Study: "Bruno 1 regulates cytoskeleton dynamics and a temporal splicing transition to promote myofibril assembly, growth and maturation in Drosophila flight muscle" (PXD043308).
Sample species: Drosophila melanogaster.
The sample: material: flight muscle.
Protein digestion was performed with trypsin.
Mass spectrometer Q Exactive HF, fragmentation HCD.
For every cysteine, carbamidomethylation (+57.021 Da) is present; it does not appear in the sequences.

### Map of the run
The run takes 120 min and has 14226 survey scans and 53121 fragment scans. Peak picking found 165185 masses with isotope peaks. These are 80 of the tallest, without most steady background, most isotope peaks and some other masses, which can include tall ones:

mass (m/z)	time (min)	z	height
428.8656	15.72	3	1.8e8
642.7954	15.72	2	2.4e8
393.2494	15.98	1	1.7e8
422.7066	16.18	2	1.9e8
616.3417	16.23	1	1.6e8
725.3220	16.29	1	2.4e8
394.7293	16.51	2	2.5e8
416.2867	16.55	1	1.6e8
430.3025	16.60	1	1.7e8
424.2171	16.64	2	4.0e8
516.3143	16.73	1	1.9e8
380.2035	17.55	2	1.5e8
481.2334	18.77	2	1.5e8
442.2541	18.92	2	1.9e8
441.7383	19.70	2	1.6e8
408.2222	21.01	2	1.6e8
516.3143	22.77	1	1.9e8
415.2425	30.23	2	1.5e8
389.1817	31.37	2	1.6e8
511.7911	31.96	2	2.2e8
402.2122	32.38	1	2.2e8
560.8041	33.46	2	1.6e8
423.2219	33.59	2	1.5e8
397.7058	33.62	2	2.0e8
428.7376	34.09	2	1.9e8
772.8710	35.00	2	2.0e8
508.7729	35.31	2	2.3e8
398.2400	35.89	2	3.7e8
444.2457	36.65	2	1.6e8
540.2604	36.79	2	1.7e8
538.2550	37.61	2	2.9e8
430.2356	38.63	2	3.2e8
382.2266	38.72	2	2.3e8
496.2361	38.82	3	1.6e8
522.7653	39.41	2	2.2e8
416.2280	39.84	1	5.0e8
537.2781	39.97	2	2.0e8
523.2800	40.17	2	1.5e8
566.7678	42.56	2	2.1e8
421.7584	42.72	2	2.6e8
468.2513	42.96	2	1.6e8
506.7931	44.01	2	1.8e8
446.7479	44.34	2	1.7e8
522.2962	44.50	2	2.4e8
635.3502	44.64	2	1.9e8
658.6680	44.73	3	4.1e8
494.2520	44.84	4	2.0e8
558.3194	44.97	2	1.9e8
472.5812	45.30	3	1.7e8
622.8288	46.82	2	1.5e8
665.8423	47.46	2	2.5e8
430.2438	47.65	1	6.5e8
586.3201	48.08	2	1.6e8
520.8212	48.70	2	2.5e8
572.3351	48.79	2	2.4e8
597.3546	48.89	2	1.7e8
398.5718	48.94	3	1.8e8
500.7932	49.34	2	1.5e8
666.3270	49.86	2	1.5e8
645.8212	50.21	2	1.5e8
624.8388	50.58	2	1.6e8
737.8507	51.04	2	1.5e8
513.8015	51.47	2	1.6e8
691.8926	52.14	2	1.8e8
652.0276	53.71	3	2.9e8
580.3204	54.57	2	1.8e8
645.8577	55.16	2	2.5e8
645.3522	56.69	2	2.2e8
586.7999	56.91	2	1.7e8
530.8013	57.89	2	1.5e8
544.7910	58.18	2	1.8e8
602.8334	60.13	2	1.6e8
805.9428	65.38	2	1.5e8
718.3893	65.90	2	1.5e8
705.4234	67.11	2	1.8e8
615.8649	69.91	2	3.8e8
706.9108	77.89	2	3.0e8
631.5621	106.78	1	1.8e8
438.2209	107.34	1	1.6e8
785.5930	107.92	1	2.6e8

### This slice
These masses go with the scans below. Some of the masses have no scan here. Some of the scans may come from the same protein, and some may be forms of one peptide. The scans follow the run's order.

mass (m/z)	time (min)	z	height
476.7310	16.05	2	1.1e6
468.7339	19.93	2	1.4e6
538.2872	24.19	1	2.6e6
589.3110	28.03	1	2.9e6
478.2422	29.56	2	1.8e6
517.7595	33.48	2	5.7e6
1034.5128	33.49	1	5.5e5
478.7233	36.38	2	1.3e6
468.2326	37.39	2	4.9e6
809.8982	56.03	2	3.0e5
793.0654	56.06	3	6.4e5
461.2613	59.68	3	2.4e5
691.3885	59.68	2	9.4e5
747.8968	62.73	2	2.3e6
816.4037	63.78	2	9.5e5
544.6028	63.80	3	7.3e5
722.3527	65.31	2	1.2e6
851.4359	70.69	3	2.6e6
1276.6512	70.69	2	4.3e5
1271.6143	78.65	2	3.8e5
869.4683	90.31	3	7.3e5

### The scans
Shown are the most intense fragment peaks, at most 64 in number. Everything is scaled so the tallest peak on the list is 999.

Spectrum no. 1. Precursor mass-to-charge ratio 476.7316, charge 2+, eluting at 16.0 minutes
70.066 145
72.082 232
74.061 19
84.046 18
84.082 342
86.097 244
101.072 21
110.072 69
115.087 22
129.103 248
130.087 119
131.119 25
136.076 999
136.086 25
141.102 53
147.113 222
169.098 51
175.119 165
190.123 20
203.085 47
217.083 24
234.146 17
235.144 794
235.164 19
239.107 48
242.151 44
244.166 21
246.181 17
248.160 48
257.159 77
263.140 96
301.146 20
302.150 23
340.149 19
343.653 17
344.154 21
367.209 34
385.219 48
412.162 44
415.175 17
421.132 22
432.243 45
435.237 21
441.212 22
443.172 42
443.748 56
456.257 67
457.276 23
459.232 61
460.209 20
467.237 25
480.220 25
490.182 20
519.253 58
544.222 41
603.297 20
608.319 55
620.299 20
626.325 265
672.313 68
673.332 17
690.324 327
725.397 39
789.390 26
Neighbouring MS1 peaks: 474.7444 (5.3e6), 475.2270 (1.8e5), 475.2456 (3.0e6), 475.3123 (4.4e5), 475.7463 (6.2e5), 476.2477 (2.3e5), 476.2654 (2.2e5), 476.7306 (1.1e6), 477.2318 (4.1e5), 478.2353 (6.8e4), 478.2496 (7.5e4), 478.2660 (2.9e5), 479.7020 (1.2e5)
Peaks accounted for:
* 72.082 = imm V
* 74.061 = imm T
* 84.082 = imm K-NH3
* 110.072 = imm H
* 129.103 = y1-H2O
* 130.087 = y1-NH3
* 136.076 = imm Y
* 147.113 = y1
* 235.144 = a2
* 248.160 = y2
* 263.140 = b2
* 302.150 = y5++
* 344.154 = b6-H2O++
* 367.209 = y3-H2O
* 385.219 = y3
* 443.172 = internal-SM(ox)AH
* 456.257 = y4
* 603.297 = y5
* 626.325 = y6-CH4SO
* 672.313 = y6-H2O
* 690.324 = y6
* 725.397 = y7-CH4SO
* 789.390 = y7
Peptide: YVSM(ox)AHTK
Estimated probability: 99%
Other candidates: nothing close
Source protein: Large ribosomal subunit protein uL4m (mRpL4, Q9V3D0)

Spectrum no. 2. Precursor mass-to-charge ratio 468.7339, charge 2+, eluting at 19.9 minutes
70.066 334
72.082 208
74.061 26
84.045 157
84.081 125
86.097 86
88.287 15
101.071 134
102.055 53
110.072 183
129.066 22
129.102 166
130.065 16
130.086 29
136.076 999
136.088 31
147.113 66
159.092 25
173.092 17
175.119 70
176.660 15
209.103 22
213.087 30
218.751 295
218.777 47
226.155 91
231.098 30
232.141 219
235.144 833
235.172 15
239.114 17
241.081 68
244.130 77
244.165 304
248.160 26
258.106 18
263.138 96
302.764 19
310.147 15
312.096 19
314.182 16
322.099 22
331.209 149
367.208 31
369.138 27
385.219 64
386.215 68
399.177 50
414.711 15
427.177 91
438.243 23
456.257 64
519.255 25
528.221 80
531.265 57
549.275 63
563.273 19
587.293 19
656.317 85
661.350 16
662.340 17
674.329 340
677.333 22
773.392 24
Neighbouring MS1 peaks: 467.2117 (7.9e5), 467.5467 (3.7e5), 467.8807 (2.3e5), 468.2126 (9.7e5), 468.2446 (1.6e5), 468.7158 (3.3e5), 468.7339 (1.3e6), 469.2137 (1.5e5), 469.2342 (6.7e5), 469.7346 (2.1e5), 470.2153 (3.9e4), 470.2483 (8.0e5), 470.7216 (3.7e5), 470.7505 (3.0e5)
Relative to scan 1, this peptide measures about 16.00 Da lighter. Shared peaks include that scan's b2, y1, y2, y3 and y4. Moved by the same mass: scan 1's y5 to 587.293, y6 to 674.329, y7 to 773.392.
Peaks accounted for:
* 72.082 = imm V
* 74.061 = imm T
* 84.081 = imm K-NH3
* 110.072 = imm H
* 129.102 = y1-H2O
* 130.086 = y1-NH3
* 136.076 = imm Y
* 147.113 = y1
* 209.103 = internal-AH
* 235.144 = a2
* 239.114 = internal-HT
* 248.160 = y2
* 263.138 = b2
* 367.208 = y3-H2O
* 385.219 = y3
* 427.177 = internal-SMAH
* 438.243 = y4-H2O
* 456.257 = y4
* 587.293 = y5
* 656.317 = y6-H2O
* 674.329 = y6
* 773.392 = y7
Peptide: YVSMAHTK
Estimated probability: 99%
Other candidates: nothing close
Source protein: Large ribosomal subunit protein uL4m (mRpL4, Q9V3D0)

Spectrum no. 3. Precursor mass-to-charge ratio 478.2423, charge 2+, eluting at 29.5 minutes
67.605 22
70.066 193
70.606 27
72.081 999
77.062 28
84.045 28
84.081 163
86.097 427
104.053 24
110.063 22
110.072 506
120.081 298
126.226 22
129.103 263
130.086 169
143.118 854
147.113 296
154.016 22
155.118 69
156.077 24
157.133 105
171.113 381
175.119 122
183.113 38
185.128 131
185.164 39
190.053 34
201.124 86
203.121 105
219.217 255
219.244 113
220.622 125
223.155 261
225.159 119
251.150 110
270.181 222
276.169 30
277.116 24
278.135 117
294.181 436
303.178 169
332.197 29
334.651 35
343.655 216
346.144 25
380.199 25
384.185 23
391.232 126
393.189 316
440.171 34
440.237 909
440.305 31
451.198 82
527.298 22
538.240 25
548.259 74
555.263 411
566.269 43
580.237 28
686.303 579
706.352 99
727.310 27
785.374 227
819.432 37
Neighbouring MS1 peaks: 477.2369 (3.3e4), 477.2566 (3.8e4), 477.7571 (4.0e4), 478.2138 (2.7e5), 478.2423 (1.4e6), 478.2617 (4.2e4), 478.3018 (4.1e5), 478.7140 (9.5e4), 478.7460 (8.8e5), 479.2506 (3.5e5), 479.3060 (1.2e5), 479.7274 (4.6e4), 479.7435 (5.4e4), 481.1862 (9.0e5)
Peaks accounted for:
* 72.081 = imm V
* 86.097 = imm L/I
* 104.053 = imm M
* 110.072 = imm H
* 143.118 = a2
* 171.113 = b2
* 175.119 = y1
* 220.622 = y4++
* 270.181 = b3
* 278.135 = y5++
* 303.178 = y3
* 334.651 = y6-H2O++
* 343.655 = y6++
* 346.144 = internal-VMD
* 384.185 = y7-H2O++
* 393.189 = y7++
* 440.237 = y4
* 538.240 = y5-NH3
* 555.263 = y5
* 686.303 = y6
* 785.374 = y7
Peptide: GLVMDHGAR
Estimated probability: 99%
Other candidates: nothing close
Source protein: Chaperonin containing TCP1 subunit 6 (CCT6, Q9VXQ5)
Another precursor seems to contribute: HINNSPFK (2+, m/z 478.75): y1 147.113, b2 251.150, y2 294.181, y3 391.232, b5 566.269, y6 706.352, y7 819.432

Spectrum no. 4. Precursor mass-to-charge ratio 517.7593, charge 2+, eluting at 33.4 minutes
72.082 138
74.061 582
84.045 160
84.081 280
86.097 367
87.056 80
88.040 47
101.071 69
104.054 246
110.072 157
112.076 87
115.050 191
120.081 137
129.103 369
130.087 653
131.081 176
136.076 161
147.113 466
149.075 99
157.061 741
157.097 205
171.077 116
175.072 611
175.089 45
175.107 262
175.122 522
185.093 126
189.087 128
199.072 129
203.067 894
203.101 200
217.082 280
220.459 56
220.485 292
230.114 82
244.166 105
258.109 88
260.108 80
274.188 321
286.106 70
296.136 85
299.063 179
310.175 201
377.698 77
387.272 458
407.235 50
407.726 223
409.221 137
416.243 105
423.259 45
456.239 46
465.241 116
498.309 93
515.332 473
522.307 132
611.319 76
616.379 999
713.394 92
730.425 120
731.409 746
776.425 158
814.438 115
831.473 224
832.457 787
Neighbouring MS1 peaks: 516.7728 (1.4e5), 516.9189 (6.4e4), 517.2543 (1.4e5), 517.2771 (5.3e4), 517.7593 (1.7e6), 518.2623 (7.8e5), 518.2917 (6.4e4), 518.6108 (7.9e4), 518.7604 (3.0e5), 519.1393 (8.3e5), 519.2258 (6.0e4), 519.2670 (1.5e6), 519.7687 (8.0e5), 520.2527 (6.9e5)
Peaks accounted for:
* 72.082 = imm V
* 74.061 = imm T
* 84.045 = imm Q-NH3
* 86.097 = imm L/I
* 88.040 = imm D
* 101.071 = imm Q
* 175.072 = a2
* 175.122 = y1
* 189.087 = internal-DT-CO
* 199.072 = internal-DT-H2O
* 203.067 = b2
* 217.082 = internal-DT
* 230.114 = internal-TQ
* 274.188 = y2
* 286.106 = b3-H2O
* 387.272 = y3
* 407.726 = y7-H2O++
* 465.241 = y8-H2O++
* 498.309 = y4-NH3
* 515.332 = y4
* 616.379 = y5
* 713.394 = y6-H2O
* 731.409 = y6
* 814.438 = y7-H2O
* 832.457 = y7
Peptide: SDTDTQLVR
Estimated probability: 99%
Other candidates: nothing close
Source protein: Chaperonin containing TCP1 subunit 6 (CCT6, Q9VXQ5)

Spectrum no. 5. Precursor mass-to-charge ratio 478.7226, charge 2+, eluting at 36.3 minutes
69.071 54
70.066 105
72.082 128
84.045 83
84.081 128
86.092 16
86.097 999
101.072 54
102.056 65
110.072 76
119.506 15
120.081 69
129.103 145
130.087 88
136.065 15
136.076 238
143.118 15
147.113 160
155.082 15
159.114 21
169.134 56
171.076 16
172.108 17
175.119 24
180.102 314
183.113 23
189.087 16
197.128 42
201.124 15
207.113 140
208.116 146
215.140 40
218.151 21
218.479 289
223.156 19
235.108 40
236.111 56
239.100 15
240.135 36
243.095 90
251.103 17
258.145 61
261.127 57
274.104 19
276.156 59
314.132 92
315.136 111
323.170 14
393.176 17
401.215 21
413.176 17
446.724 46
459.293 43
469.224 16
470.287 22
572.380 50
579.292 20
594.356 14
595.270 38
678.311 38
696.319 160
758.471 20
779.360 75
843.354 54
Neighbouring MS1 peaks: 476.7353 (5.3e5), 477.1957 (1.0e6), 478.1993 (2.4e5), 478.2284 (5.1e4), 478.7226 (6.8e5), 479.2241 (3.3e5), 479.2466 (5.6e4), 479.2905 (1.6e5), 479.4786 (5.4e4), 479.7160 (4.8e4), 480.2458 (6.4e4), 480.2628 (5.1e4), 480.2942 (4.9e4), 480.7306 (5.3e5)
Peaks accounted for:
* 84.045 = imm E-H2O
* 84.081 = imm K-NH3
* 86.097 = imm L/I
* 102.056 = imm E
* 120.081 = imm F
* 129.103 = y1-H2O
* 130.087 = y1-NH3
* 147.113 = y1
* 197.128 = b2-CH4SO
* 258.145 = y2-H2O
* 261.127 = b2
* 274.104 = internal-TDG
* 276.156 = y2
* 413.176 = y7-H2O++
* 446.724 = p-CH4SO++
* 595.270 = y5
* 678.311 = y6-H2O
* 696.319 = y6
* 779.360 = y7-CH4SO
* 843.354 = y7
Peptide: IM(ox)TDGFEK
Estimated probability: 99%
Other candidates: nothing close
Source protein: Chaperonin containing TCP1 subunit 6 (CCT6, Q9VXQ5)

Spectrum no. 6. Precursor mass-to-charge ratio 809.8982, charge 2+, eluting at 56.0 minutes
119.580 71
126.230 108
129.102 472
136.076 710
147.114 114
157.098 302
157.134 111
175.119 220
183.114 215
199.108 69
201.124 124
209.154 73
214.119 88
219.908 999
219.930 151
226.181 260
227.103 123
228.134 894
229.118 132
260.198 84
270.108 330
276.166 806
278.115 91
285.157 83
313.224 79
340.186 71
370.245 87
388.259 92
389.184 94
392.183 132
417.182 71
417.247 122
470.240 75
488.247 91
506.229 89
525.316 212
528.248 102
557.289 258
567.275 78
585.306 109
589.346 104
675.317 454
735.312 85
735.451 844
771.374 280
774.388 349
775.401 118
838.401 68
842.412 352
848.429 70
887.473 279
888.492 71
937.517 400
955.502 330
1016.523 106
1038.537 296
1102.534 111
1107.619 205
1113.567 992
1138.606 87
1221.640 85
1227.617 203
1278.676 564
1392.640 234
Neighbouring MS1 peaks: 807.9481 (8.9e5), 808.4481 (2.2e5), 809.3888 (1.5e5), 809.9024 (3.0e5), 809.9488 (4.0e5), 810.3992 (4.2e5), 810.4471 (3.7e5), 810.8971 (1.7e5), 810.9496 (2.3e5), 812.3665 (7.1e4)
Peaks accounted for:
* 136.076 = imm Y
* 175.119 = y1
* 201.124 = a2
* 229.118 = b2
* 276.166 = y2
* 340.186 = internal-PEI
* 392.183 = b3
* 506.229 = b4
* 528.248 = y4
* 557.289 = y9++
* 675.317 = y5
* 774.388 = y6
* 887.473 = y7
* 1016.523 = y8
* 1113.567 = y9
* 1227.617 = y10
Peptide: IDYNPEIVFHDTR
Estimated probability: 99%
Other candidates: nothing close
Source protein: FI20020p1 (Nt5c, A1Z7V9)
Another precursor seems to contribute: GVAIGNGLSDPLHQLK (2+, m/z 809.95): y1 147.114, b2 157.098, b3 228.134, y2 260.198, y3 388.259, y4 525.316, y6 735.451, y10 1107.619, y12 1278.676

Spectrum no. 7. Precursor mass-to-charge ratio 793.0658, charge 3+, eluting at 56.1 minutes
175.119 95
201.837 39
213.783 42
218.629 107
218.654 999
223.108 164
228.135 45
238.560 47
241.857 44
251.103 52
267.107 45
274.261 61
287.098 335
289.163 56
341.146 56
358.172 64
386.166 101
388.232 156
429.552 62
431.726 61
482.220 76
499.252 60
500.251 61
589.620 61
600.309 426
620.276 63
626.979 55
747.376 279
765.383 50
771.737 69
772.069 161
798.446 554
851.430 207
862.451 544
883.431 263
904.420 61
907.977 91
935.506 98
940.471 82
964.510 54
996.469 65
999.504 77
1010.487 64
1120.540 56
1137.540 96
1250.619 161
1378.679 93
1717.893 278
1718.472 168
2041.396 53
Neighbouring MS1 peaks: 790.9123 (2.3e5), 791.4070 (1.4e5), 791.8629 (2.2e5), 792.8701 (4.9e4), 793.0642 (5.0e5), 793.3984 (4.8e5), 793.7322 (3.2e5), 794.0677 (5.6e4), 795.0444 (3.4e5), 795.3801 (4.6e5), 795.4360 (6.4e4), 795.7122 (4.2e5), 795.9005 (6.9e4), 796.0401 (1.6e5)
Peaks accounted for:
* 175.119 = y1
* 287.098 = b3
* 358.172 = a4
* 386.166 = b4
* 431.726 = y8++
* 482.220 = b5-NH3
* 499.252 = b5
* 500.251 = y9++
* 747.376 = y7-H2O
* 765.383 = y7
* 798.446 = y8-CH4SO
* 851.430 = y15-CH4SO++
* 862.451 = y8
* 883.431 = y15++
* 935.506 = y9-CH4SO
* 999.504 = y9
* 1137.540 = b10
* 1250.619 = b11
* 1378.679 = b12
Peptide: DGNVLLHEMQIQHPTASM(ox)IAR
Estimated probability: 99%
Other candidates: nothing close
Source protein: Chaperonin containing TCP1 subunit 6 (CCT6, Q9VXQ5)

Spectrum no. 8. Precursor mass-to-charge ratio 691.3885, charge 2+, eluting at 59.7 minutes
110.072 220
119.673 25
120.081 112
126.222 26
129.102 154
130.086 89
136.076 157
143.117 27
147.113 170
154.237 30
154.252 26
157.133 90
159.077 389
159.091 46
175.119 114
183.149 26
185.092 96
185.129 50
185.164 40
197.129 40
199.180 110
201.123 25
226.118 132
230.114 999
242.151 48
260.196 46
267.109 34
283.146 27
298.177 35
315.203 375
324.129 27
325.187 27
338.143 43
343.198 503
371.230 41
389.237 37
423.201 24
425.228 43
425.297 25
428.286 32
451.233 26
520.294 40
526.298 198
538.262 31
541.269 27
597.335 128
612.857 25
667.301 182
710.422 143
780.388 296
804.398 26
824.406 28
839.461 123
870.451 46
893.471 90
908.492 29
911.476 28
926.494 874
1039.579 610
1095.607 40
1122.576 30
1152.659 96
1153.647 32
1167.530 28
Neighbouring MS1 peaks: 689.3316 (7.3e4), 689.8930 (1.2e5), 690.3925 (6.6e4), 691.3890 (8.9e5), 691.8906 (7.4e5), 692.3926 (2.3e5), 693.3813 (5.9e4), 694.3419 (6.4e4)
Peaks accounted for:
* 110.072 = imm H
* 129.102 = y1-H2O
* 130.086 = y1-NH3
* 147.113 = y1
* 157.133 = internal-AI-CO
* 159.077 = b2
* 185.129 = internal-AI
* 201.123 = internal-IS
* 230.114 = b3
* 242.151 = internal-GAI
* 260.196 = y2
* 267.109 = internal-HE
* 315.203 = a4
* 325.187 = b4-H2O
* 338.143 = internal-AHE
* 343.198 = b4
* 371.230 = y3-H2O
* 389.237 = y3
* 451.233 = internal-ELAH
* 520.294 = y9++
* 526.298 = y4
* 597.335 = y5
* 710.422 = y6
* 839.461 = y7
* 908.492 = y8-H2O
* 926.494 = y8
* 1039.579 = y9
* 1122.576 = b11
* 1152.659 = y10
Peptide: TGAIISELAHEIK
Estimated probability: 99%
Other candidates: nothing close
Source protein: FI20020p1 (Nt5c, A1Z7V9)

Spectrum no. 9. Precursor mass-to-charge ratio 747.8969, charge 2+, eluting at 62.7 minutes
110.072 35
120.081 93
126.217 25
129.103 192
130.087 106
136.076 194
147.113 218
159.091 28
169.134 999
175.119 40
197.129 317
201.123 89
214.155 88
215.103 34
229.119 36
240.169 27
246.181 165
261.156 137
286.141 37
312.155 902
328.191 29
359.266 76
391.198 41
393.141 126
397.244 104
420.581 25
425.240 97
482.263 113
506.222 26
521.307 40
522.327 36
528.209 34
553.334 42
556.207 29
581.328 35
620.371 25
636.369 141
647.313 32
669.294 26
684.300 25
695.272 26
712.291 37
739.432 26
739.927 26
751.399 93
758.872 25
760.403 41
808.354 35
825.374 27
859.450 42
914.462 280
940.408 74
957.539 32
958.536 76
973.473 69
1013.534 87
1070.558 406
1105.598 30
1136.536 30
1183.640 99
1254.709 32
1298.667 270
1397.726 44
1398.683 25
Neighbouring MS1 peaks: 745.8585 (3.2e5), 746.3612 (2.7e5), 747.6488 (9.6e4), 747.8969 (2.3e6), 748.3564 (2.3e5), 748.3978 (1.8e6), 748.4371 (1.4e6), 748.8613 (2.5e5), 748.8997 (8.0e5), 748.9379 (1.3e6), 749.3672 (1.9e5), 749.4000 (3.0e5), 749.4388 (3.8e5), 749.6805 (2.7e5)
Peaks accounted for:
* 129.103 = y1-H2O
* 130.087 = y1-NH3
* 136.076 = imm Y
* 147.113 = y1
* 169.134 = a2
* 197.129 = b2
* 201.123 = internal-DL-CO
* 215.103 = internal-VD
* 229.119 = internal-DL
* 246.181 = y2
* 286.141 = internal-DLG
* 312.155 = b3
* 359.266 = y3
* 391.198 = internal-NYI
* 393.141 = internal-YDN
* 397.244 = a4
* 425.240 = b4
* 482.263 = b5
* 506.222 = internal-DNYI
* 522.327 = y4
* 553.334 = a6
* 556.207 = internal-YDNY
* 581.328 = b6
* 636.369 = y5
* 751.399 = y6
* 914.462 = y7
* 973.473 = b9
* 1013.534 = y8
* 1070.558 = y9
* 1136.536 = b10
* 1183.640 = y10
* 1298.667 = y11
* 1397.726 = y12
Peptide: PVDLGVYDNYIVK
Estimated probability: 99%
Other candidates: nothing close
Source protein: Chaperonin containing TCP1 subunit 6 (CCT6, Q9VXQ5)

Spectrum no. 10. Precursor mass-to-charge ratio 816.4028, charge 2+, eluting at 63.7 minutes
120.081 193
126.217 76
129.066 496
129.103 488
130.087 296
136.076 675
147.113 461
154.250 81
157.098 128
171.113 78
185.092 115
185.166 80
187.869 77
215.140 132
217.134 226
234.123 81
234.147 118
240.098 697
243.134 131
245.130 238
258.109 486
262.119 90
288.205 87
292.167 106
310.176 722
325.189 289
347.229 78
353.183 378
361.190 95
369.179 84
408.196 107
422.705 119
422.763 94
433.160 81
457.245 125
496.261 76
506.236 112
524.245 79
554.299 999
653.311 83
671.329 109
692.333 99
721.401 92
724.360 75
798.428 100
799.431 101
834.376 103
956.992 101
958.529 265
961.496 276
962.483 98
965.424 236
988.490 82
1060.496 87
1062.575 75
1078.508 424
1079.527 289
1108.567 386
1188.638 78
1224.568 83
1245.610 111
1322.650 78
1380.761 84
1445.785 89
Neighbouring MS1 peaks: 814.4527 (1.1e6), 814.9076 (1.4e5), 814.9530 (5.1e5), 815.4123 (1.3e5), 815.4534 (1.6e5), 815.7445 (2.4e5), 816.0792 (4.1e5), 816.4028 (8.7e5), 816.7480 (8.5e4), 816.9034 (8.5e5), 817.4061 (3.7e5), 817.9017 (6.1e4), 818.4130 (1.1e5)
Peaks accounted for:
* 120.081 = imm F
* 129.103 = y1-H2O
* 130.087 = y1-NH3
* 136.076 = imm Y
* 147.113 = y1
* 157.098 = a2
* 185.092 = b2
* 245.130 = internal-ML
* 292.167 = y2-H2O
* 310.176 = y2
* 369.179 = b4-H2O
* 408.196 = internal-YML
* 457.245 = y3
* 506.236 = b5-H2O
* 524.245 = b5
* 554.299 = y4
* 653.311 = b6-H2O
* 724.360 = y11++
* 798.428 = y6
* 799.431 = y6 iso1
* 834.376 = b7
* 961.496 = y7
* 965.424 = b8
* 1060.496 = b9-H2O
* 1078.508 = b9
* 1108.567 = y8
* 1245.610 = y9
* 1322.650 = b11
Peptide: SPTTHFYMLPFYK
Estimated probability: 99%
Other candidates: nothing close
Source protein: Large ribosomal subunit protein uL4m (mRpL4, Q9V3D0)

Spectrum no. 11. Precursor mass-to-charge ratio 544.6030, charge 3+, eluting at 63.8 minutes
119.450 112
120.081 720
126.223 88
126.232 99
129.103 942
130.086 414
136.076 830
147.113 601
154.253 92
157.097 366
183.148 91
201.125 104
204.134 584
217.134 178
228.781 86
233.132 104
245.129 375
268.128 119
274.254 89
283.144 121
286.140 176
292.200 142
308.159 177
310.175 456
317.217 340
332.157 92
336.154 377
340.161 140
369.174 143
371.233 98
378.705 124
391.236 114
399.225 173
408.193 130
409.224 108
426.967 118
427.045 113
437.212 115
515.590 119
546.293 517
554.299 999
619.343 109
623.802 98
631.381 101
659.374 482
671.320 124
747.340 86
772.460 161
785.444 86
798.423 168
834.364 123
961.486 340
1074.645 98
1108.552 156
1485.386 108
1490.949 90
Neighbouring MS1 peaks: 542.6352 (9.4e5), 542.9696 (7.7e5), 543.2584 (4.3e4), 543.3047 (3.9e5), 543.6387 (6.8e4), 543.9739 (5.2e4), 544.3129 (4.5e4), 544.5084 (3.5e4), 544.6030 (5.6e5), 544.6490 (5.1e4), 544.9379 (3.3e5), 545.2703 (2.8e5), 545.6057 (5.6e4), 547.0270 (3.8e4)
The same neutral mass as scan 10, in a different charge state and at about the same time. Shared peaks include that scan's y1, y2, y4, y6, y7 and y8.
Peaks accounted for:
* 120.081 = imm F
* 129.103 = y1-H2O
* 130.086 = y1-NH3
* 136.076 = imm Y
* 147.113 = y1
* 157.097 = a2
* 217.134 = internal-PF-CO
* 245.129 = internal-PF
* 268.128 = b3-H2O
* 286.140 = b3
* 310.175 = y2
* 340.161 = internal-TTH
* 369.174 = b4-H2O
* 408.193 = internal-YML
* 437.212 = internal-PTTH
* 515.590 = y12+++
* 554.299 = y4
* 671.320 = b6
* 798.423 = y6
* 961.486 = y7
* 1108.552 = y8
Peptide: SPTTHFYMLPFYK
Estimated probability: 99%
Other candidates: nothing close
Source protein: Large ribosomal subunit protein uL4m (mRpL4, Q9V3D0)

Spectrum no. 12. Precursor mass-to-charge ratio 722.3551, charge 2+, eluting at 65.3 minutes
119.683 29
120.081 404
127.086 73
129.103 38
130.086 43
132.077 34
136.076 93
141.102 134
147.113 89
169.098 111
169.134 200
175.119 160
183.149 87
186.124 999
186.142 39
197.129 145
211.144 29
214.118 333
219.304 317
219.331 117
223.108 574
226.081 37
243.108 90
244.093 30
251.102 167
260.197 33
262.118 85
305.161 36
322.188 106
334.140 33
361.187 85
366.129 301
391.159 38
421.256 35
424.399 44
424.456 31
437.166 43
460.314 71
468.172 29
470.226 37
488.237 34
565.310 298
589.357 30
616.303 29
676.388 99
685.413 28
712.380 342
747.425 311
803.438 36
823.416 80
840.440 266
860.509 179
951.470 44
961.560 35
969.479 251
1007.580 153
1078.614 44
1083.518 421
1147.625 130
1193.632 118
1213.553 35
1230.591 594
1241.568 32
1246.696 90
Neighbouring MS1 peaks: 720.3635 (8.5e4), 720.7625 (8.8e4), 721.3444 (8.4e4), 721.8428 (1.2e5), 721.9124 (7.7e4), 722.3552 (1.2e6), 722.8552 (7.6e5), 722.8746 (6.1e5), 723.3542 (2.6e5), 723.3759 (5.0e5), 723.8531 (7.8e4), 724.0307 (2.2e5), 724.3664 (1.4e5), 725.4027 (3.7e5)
Peaks accounted for:
* 120.081 = imm F
* 175.119 = y1
* 186.124 = a2
* 214.118 = b2
* 226.081 = internal-NE-H2O
* 244.093 = internal-NE
* 262.118 = internal-FN
* 305.161 = y2-NH3
* 322.188 = y2
* 361.187 = b3
* 391.159 = internal-FNE
* 421.256 = y3
* 565.310 = y5
* 712.380 = y6
* 823.416 = y7-NH3
* 840.440 = y7
* 951.470 = y8-H2O
* 969.479 = y8
* 1083.518 = y9
* 1213.553 = y10-NH3
* 1230.591 = y10
Peptide: NVFNEQFGSVFR
Estimated probability: 99%
Other candidates: nothing close
Source protein: FI20020p1 (Nt5c, A1Z7V9)
Another precursor seems to contribute: SYDAFLASESLIK (2+, m/z 722.37): y1 147.113, b2 251.102, y2 260.197, b3 366.129, b4 437.166, y4 460.314, y5 589.357, y6 676.388, y7 747.425, y8 860.509, y9 1007.580, y10 1078.614

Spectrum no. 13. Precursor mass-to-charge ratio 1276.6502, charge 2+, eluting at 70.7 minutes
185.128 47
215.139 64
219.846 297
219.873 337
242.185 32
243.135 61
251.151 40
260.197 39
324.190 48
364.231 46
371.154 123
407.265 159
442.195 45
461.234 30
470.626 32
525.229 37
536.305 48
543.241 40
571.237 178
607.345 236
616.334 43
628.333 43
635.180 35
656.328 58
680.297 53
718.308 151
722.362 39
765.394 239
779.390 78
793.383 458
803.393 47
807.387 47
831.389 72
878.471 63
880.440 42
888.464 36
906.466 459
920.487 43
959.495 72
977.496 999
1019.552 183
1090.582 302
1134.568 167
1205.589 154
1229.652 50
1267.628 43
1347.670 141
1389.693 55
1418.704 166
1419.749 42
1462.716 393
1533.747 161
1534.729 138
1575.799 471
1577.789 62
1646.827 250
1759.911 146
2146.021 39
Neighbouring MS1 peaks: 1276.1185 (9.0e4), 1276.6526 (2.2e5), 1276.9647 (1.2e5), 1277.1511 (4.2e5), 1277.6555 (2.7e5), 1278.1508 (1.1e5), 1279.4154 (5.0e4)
Peaks accounted for:
* 185.128 = b2
* 242.185 = y2-H2O
* 251.151 = internal-LH
* 260.197 = y2
* 364.231 = internal-LHI
* 371.154 = internal-PTGD
* 407.265 = y3
* 442.195 = internal-PTGDA
* 525.229 = b5-H2O
* 536.305 = y4
* 543.241 = b5
* 571.237 = internal-PTGDAE
* 607.345 = y5
* 628.333 = a6
* 656.328 = b6
* 779.390 = y7
* 793.383 = b7
* 878.471 = a8
* 880.440 = y8
* 888.464 = b8-H2O
* 906.466 = b8
* 977.496 = y9
* 1019.552 = b9
* 1090.582 = y10
* 1134.568 = b10
* 1418.704 = y13
* 1462.716 = b13
* 1533.747 = y14
* 1575.799 = b14
* 1646.827 = y15
* 1759.911 = y16
* 2146.021 = b20
Peptide: LAQDDLHIIDNVDIPTGDAEFLK
Estimated probability: 99%
Other candidates: nothing close
Source protein: Large ribosomal subunit protein uL4m (mRpL4, Q9V3D0)

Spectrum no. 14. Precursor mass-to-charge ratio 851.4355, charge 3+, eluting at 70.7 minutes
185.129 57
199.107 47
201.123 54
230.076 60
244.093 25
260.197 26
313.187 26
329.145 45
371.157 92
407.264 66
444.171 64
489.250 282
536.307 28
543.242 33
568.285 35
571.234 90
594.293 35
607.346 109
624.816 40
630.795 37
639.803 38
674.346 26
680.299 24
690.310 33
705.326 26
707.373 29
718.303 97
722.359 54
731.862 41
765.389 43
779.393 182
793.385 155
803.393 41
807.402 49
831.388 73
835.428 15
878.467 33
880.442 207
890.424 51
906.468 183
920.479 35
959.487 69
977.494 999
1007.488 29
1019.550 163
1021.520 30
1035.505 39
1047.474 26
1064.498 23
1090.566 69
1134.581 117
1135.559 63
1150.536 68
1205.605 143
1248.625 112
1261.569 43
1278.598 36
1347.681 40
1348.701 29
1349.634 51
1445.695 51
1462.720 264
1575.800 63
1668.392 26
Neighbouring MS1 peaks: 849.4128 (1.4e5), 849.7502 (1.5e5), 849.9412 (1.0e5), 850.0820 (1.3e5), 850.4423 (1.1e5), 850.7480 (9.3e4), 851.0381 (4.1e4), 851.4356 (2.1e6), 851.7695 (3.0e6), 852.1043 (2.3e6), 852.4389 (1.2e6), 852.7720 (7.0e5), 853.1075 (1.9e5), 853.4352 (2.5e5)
Same neutral mass as scan 13, in a different charge state and at about the same time. Shared peaks include that scan's y2, y3, y4, y5, y7, y8, y9 and y10.
Peaks accounted for:
* 185.129 = b2
* 199.107 = internal-PT
* 230.076 = internal-DN
* 244.093 = internal-QD
* 260.197 = y2
* 313.187 = b3
* 329.145 = internal-DNV
* 371.157 = internal-PTGD
* 407.264 = y3
* 444.171 = internal-DNVD
* 489.250 = y9++
* 536.307 = y4
* 543.242 = b5
* 571.234 = internal-PTGDAE
* 607.346 = y5
* 624.816 = b11++
* 674.346 = b12++
* 731.862 = b13++
* 765.389 = a7
* 779.393 = y7
* 793.385 = b7
* 880.442 = y8
* 906.468 = b8
* 959.487 = y9-H2O
* 977.494 = y9
* 1019.550 = b9
* 1090.566 = y10
* 1134.581 = b10
* 1205.605 = y11
* 1248.625 = b11
* 1347.681 = b12
* 1445.695 = b13-NH3
* 1462.720 = b13
* 1575.800 = b14
Peptide: LAQDDLHIIDNVDIPTGDAEFLK
Estimated probability: 98%
Other candidates: nothing close
Source protein: Large ribosomal subunit protein uL4m (mRpL4, Q9V3D0)

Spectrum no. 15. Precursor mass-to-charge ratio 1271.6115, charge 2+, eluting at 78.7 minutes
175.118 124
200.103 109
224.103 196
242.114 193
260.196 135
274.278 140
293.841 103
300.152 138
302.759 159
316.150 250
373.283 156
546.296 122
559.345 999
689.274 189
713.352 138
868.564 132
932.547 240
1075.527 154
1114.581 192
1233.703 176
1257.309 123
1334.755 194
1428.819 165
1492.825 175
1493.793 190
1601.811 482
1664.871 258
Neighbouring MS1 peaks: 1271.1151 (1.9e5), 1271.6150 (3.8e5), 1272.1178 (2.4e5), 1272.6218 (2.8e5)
Peaks accounted for:
* 200.103 = internal-AQ
* 242.114 = b3-H2O
* 260.196 = y2
* 300.152 = internal-IGE
* 373.283 = y3
* 559.345 = y5
* 689.274 = b7
* 932.547 = y8
* 1233.703 = y11
* 1334.755 = y12
* 1428.819 = y14-CH4SO
* 1492.825 = y14
* 1664.871 = y16
Peptide: ASTAQDDSTGDGTTTTVM(ox)LIGELLK with an M+1 precursor
Estimated probability: 80%
Other candidates: ASTAQ(deam)DDSTGDGTTTTVM(ox)LIGELLK (10%)
Source protein: Chaperonin containing TCP1 subunit 6 (CCT6, Q9VXQ5)

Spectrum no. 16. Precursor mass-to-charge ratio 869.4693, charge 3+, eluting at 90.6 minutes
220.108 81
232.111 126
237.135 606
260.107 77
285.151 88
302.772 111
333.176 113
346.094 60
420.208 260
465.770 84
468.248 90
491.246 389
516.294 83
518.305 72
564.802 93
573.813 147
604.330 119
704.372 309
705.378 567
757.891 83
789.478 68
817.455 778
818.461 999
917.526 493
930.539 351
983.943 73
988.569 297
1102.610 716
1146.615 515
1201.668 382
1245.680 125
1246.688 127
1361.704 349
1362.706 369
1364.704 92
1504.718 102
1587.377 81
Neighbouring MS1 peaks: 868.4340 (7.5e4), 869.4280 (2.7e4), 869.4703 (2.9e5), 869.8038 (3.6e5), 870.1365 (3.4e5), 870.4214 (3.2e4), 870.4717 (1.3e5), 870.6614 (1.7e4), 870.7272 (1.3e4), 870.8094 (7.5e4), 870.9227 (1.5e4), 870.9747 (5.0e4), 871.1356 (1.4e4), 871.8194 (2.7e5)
Peaks accounted for:
* 232.111 = internal-VC-CO
* 237.135 = b2
* 260.107 = internal-VC
* 333.176 = y3
* 420.208 = y4
* 465.770 = b9++
* 468.248 = internal-PALAD
* 491.246 = y5
* 516.294 = b10++
* 518.305 = b5
* 564.802 = b11-H2O++
* 573.813 = b11++
* 604.330 = y6
* 704.372 = b7
* 705.378 = y7
* 817.455 = b8
* 818.461 = y8
* 917.526 = y9
* 930.539 = b9
* 988.569 = y10
* 1102.610 = y11
* 1146.615 = b11
* 1201.668 = y12
* 1245.680 = b12
* 1246.688 = b12 iso1
* 1361.704 = y13
* 1362.706 = y13 iso1
Peptide: VHPALADLLTDVCVNAVLTIASADK
Estimated probability: 99%
Other candidates: nothing close
Source protein: Chaperonin containing TCP1 subunit 6 (CCT6, Q9VXQ5)

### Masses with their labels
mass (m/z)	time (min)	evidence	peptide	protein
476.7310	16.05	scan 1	YVSM(ox)AHTK	mRpL4
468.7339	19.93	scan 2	YVSMAHTK	mRpL4
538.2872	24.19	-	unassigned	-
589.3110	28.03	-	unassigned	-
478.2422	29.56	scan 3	GLVMDHGAR	CCT6
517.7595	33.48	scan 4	SDTDTQLVR	CCT6
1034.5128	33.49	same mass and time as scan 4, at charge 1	SDTDTQLVR	CCT6
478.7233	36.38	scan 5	IM(ox)TDGFEK	CCT6
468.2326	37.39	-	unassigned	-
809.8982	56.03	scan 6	IDYNPEIVFHDTR	Nt5c
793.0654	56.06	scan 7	DGNVLLHEMQIQHPTASM(ox)IAR	CCT6
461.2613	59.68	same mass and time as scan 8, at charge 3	TGAIISELAHEIK	Nt5c
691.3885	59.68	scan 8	TGAIISELAHEIK	Nt5c
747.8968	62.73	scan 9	PVDLGVYDNYIVK	CCT6
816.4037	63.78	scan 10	SPTTHFYMLPFYK	mRpL4
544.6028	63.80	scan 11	SPTTHFYMLPFYK	mRpL4
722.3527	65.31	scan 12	NVFNEQFGSVFR	Nt5c
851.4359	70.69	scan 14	LAQDDLHIIDNVDIPTGDAEFLK	mRpL4
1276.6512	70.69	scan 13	LAQDDLHIIDNVDIPTGDAEFLK	mRpL4
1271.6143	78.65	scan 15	ASTAQDDSTGDGTTTTVM(ox)LIGELLK with an M+1 precursor (uncertain)	CCT6
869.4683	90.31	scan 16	VHPALADLLTDVCVNAVLTIASADK	CCT6

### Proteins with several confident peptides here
- Scans 1, 2, 10, 11, 13 and 14: 3 peptides of Large ribosomal subunit protein uL4m (mRpL4, Q9V3D0). These scans cover residues 111-118, 160-172 and 185-207 of its 296 residues.
- Scans 3, 4, 5, 7, 9, 15 and 16: 7 peptides of Chaperonin containing TCP1 subunit 6 (CCT6, Q9VXQ5). These scans cover residues 59-104, 118-125, 160-184, 202-219 and 491-503 of its 533 residues.
- Scans 6, 8 and 12: 3 peptides of FI20020p1 (Nt5c, A1Z7V9). These scans cover residues 256-268, 422-434 and 486-497 of its 548 residues.